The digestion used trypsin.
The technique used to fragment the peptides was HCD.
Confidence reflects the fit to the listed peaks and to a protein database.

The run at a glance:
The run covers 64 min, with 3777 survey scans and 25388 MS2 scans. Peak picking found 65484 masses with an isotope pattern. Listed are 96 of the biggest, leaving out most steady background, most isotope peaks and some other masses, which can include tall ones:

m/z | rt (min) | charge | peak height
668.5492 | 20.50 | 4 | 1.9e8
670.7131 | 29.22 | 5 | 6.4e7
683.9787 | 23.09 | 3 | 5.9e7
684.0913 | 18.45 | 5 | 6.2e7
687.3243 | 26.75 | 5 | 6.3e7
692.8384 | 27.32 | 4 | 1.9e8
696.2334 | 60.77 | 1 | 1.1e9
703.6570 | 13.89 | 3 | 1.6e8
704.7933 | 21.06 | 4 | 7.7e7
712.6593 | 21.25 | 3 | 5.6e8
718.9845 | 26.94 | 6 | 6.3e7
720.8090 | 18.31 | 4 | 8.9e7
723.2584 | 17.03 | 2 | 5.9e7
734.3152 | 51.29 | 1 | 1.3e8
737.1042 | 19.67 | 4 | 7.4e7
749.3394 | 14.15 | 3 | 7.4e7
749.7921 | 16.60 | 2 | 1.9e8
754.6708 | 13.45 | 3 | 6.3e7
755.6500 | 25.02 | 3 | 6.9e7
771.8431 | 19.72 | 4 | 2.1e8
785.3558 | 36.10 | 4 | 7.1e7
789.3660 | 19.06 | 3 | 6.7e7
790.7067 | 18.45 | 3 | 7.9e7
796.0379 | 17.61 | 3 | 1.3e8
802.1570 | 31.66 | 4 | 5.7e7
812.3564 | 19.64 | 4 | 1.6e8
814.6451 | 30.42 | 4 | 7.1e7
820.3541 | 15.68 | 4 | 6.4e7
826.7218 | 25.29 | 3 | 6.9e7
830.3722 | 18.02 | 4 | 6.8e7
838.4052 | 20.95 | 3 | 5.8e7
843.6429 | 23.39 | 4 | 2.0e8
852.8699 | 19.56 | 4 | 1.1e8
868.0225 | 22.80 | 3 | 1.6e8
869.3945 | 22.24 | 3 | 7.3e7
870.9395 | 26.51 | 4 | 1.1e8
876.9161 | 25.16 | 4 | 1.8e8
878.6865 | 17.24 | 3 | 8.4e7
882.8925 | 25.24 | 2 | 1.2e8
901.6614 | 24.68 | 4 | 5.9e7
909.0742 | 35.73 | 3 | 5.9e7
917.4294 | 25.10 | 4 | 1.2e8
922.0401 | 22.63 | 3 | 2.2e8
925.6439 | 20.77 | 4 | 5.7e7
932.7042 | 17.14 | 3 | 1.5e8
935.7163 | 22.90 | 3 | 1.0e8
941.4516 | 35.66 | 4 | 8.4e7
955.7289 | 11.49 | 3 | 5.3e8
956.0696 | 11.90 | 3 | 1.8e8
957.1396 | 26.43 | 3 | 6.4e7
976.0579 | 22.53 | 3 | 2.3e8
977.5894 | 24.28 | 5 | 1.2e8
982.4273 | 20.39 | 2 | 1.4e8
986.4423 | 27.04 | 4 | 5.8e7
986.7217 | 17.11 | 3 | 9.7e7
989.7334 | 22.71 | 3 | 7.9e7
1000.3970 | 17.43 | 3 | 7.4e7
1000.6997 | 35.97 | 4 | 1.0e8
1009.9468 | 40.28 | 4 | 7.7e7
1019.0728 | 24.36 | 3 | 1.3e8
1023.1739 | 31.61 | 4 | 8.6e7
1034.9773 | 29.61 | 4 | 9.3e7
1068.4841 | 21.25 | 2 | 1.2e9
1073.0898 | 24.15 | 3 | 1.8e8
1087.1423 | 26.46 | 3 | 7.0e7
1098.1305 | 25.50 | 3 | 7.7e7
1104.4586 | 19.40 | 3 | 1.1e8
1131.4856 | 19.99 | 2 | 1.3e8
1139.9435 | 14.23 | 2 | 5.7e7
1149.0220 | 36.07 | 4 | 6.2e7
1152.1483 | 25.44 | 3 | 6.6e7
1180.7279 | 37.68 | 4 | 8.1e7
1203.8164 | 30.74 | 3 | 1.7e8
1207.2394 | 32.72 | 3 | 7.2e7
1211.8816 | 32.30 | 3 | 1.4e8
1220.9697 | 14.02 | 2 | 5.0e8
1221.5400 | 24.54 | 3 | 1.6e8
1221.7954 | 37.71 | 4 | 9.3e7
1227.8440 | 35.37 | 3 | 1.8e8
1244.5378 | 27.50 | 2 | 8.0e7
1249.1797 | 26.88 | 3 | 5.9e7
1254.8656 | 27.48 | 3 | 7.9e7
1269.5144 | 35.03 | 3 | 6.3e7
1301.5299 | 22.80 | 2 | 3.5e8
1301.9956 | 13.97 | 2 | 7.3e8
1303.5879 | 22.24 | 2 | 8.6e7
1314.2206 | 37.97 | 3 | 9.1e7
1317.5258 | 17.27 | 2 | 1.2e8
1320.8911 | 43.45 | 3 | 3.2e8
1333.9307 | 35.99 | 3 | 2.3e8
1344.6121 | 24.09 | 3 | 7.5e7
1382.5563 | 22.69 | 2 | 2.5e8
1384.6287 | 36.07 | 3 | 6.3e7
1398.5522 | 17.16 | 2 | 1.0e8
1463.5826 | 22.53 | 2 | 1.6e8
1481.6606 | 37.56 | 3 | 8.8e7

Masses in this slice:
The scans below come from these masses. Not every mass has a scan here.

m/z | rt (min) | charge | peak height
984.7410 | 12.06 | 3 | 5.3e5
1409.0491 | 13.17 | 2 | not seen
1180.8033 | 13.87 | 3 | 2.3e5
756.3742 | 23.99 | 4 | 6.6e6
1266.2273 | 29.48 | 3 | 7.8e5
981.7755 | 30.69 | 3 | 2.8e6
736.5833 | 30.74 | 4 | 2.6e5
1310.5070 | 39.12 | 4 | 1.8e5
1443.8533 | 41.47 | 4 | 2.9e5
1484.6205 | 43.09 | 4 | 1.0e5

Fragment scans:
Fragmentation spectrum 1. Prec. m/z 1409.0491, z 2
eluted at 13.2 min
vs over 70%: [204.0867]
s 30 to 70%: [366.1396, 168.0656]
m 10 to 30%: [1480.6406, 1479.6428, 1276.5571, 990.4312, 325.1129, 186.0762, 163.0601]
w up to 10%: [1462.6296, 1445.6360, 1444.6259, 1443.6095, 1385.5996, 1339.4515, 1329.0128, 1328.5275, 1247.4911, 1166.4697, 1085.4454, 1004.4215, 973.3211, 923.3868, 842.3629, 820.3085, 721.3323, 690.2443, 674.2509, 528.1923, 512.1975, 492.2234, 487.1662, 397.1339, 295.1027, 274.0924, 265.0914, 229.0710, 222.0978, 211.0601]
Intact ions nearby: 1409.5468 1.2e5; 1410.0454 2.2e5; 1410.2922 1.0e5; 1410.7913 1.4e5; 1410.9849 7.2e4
Peaks accounted for: 168.07 [ox HexNAc-2H2O], 186.08 [ox HexNAc-H2O], 204.09 [ox HexNAc], 366.14 [ox HexHexNAc], 492.22 [y4], 528.19 [ox Hex2HexNAc], 721.33 [y7], 842.36 [b10], 990.43 [y10], 1276.56 [Y0], 1479.64 [Y1], 1480.64 [Y1 isotope]
Candidates:
- NATPGDTGAGC[Carbamidomethyl]QK with an N-glycan of about 1541 Da, composition not settled	0.90

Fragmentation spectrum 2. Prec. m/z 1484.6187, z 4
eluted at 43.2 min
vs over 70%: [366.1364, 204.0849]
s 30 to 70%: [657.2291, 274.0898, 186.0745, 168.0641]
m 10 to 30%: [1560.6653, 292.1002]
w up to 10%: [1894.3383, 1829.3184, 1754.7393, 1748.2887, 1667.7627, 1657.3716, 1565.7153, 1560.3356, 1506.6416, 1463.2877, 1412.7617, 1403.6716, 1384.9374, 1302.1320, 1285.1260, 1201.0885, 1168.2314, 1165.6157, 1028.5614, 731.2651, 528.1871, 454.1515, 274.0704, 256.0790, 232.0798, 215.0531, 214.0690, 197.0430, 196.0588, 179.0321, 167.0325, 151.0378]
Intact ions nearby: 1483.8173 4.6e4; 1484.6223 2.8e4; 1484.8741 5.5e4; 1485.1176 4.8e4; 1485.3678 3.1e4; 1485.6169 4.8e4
Peaks accounted for: -
Candidates: unidentified

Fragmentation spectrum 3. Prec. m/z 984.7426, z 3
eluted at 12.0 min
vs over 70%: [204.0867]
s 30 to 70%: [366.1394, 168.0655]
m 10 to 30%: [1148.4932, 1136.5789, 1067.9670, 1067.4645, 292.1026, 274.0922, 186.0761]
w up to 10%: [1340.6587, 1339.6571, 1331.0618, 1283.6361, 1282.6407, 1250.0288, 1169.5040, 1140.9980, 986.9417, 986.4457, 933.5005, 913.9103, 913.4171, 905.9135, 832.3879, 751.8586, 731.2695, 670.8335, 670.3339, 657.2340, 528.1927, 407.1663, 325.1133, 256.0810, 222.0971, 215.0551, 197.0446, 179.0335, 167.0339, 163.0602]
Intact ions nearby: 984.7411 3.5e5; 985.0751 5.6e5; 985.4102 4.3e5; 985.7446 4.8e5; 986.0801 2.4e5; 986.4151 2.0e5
Peaks accounted for: -
Candidates: none found

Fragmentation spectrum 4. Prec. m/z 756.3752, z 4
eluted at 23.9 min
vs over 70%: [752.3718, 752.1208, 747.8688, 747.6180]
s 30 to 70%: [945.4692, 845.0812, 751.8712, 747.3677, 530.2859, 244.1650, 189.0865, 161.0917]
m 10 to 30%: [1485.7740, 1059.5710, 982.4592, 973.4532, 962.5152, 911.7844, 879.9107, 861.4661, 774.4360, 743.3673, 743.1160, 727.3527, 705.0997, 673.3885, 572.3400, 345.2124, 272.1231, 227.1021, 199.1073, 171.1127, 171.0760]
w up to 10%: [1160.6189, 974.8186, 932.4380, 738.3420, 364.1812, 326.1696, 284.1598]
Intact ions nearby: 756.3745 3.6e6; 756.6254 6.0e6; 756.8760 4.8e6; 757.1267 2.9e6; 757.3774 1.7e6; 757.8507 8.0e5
Peaks accounted for: 161.09 [a2], 171.08 [b2-18], 171.11 [int. TP-28], 189.09 [b2], 199.11 [int. TP], 227.10 [int. PE], 244.17 [y2], 272.12 [b3-18], 326.17 [int. PEV], 345.21 [y3], 530.29 [y10(2+)], 572.34 [y5], 673.39 [y6], 751.87 [p-18(4+)], 752.12 [p-17(4+)], 752.37 [p-17(4+) isotope], 774.44 [y7], 845.08 [y23(3+)], 861.47 [y8], 911.78 [y25(3+)], 945.47 [y26(3+)], 962.52 [y9], 973.45 [b18-18(2+)], 982.46 [b18(2+)], 1059.57 [y10], 1160.62 [y11], 1485.77 [y14]
Candidates:
- TSTSLPYHTSSTHHPEVTPTSTTNITPK	0.90

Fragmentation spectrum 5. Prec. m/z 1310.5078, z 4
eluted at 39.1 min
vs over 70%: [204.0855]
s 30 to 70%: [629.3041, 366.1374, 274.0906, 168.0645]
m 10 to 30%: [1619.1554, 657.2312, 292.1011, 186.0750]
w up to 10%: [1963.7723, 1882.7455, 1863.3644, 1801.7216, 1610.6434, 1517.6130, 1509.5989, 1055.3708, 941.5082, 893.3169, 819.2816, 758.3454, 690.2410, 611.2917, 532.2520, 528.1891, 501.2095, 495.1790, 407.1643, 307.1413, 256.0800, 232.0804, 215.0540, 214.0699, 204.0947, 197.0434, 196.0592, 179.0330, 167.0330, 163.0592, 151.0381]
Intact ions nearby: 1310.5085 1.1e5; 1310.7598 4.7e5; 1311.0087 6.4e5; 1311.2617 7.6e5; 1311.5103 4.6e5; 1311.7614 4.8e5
Peaks accounted for: -
Candidates: unassigned

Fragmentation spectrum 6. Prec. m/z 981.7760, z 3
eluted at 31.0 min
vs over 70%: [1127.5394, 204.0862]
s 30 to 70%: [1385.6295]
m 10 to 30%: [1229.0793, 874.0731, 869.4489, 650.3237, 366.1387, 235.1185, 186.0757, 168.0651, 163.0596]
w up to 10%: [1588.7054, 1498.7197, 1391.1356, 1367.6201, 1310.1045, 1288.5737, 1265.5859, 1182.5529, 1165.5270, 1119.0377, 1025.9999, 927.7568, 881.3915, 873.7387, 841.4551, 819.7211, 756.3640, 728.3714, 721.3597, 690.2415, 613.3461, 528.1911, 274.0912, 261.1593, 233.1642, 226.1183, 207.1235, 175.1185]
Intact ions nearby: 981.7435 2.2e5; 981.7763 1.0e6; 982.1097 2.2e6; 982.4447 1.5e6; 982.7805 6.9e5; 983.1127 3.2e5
Peaks accounted for: 168.07 [ox HexNAc-2H2O], 175.12 [y1], 186.08 [ox HexNAc-H2O], 204.09 [ox HexNAc], 207.12 [int. PH-28], 233.16 [a2], 235.12 [int. PH], 261.16 [b2], 366.14 [ox HexHexNAc], 528.19 [ox Hex2HexNAc], 728.37 [a7], 756.36 [b7], 819.72 [Y2(3+)], 841.46 [a8], 869.45 [b8], 873.74 [Y3(3+)], 874.07 [Y3(3+) isotope], 927.76 [Y4(3+)], 1026.00 [Y0(2+)], 1127.54 [Y1(2+)], 1165.53 [y11-17], 1182.55 [y11], 1229.08 [Y2(2+)], 1310.10 [Y3(2+)], 1391.14 [Y4(2+)]
Candidates:
- FLSSSPHLPPSSYFNASGR, glycosylated (about 892 Da of glycan, composition uncertain)	0.90

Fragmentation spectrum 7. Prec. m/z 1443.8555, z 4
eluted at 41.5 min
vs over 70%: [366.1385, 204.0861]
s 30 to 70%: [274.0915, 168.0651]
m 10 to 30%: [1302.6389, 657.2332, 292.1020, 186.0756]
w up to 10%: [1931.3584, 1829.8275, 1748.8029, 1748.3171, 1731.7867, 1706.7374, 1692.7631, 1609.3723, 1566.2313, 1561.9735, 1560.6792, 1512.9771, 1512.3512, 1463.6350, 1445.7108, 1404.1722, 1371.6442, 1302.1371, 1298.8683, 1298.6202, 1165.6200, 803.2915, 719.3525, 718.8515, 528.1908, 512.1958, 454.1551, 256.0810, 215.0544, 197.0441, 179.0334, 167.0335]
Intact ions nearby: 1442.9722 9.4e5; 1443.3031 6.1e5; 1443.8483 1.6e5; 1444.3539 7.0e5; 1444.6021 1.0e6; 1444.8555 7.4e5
Peaks accounted for: -
Candidates: not identified

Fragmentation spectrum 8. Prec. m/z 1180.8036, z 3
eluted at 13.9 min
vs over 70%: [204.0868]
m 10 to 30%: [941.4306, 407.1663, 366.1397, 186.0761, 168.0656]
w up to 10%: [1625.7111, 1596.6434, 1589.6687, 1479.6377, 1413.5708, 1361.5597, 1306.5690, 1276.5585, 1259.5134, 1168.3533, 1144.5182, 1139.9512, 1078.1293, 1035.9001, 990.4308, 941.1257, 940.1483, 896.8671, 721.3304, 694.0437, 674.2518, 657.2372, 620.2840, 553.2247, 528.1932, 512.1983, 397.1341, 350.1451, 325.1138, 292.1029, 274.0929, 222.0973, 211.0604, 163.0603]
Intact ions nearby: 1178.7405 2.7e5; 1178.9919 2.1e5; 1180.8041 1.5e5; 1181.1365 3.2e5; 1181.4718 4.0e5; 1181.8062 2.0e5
Peaks accounted for: 168.07 [ox HexNAc-2H2O], 186.08 [ox HexNAc-H2O], 204.09 [ox HexNAc], 274.09 [ox NeuAc-H2O], 292.10 [ox NeuAc], 366.14 [ox HexHexNAc], 512.20 [ox HexHexNAcFuc], 528.19 [ox Hex2HexNAc], 620.28 [y6], 657.24 [ox HexHexNAcNeuAc], 721.33 [y7], 990.43 [y10], 1144.52 [y12-18], 1276.56 [Y0], 1479.64 [Y1], 1625.71 [Y1+Fuc]
Candidates:
- N[Glycan:HexNAc5Hex5Fuc1NeuAc1]ATPGDTGAGC[Carbamidomethyl]QK at M+1	0.90

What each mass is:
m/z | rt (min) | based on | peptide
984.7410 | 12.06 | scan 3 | no label
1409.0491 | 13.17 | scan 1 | NATPGDTGAGC[Carbamidomethyl]QK plus an N-glycan near 1541 Da; its composition is open
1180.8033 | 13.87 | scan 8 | N[Glycan:HexNAc5Hex5Fuc1NeuAc1]ATPGDTGAGC[Carbamidomethyl]QK at M+1
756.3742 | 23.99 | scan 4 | TSTSLPYHTSSTHHPEVTPTSTTNITPK
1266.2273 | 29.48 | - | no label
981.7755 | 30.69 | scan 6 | FLSSSPHLPPSSYFNASGR plus an N-glycan near 892 Da; its composition is open
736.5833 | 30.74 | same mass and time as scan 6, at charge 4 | FLSSSPHLPPSSYFNASGR with an N-glycan of about 892 Da, composition not settled
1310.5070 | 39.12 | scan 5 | no label
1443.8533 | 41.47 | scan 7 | no label
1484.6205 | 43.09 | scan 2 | no label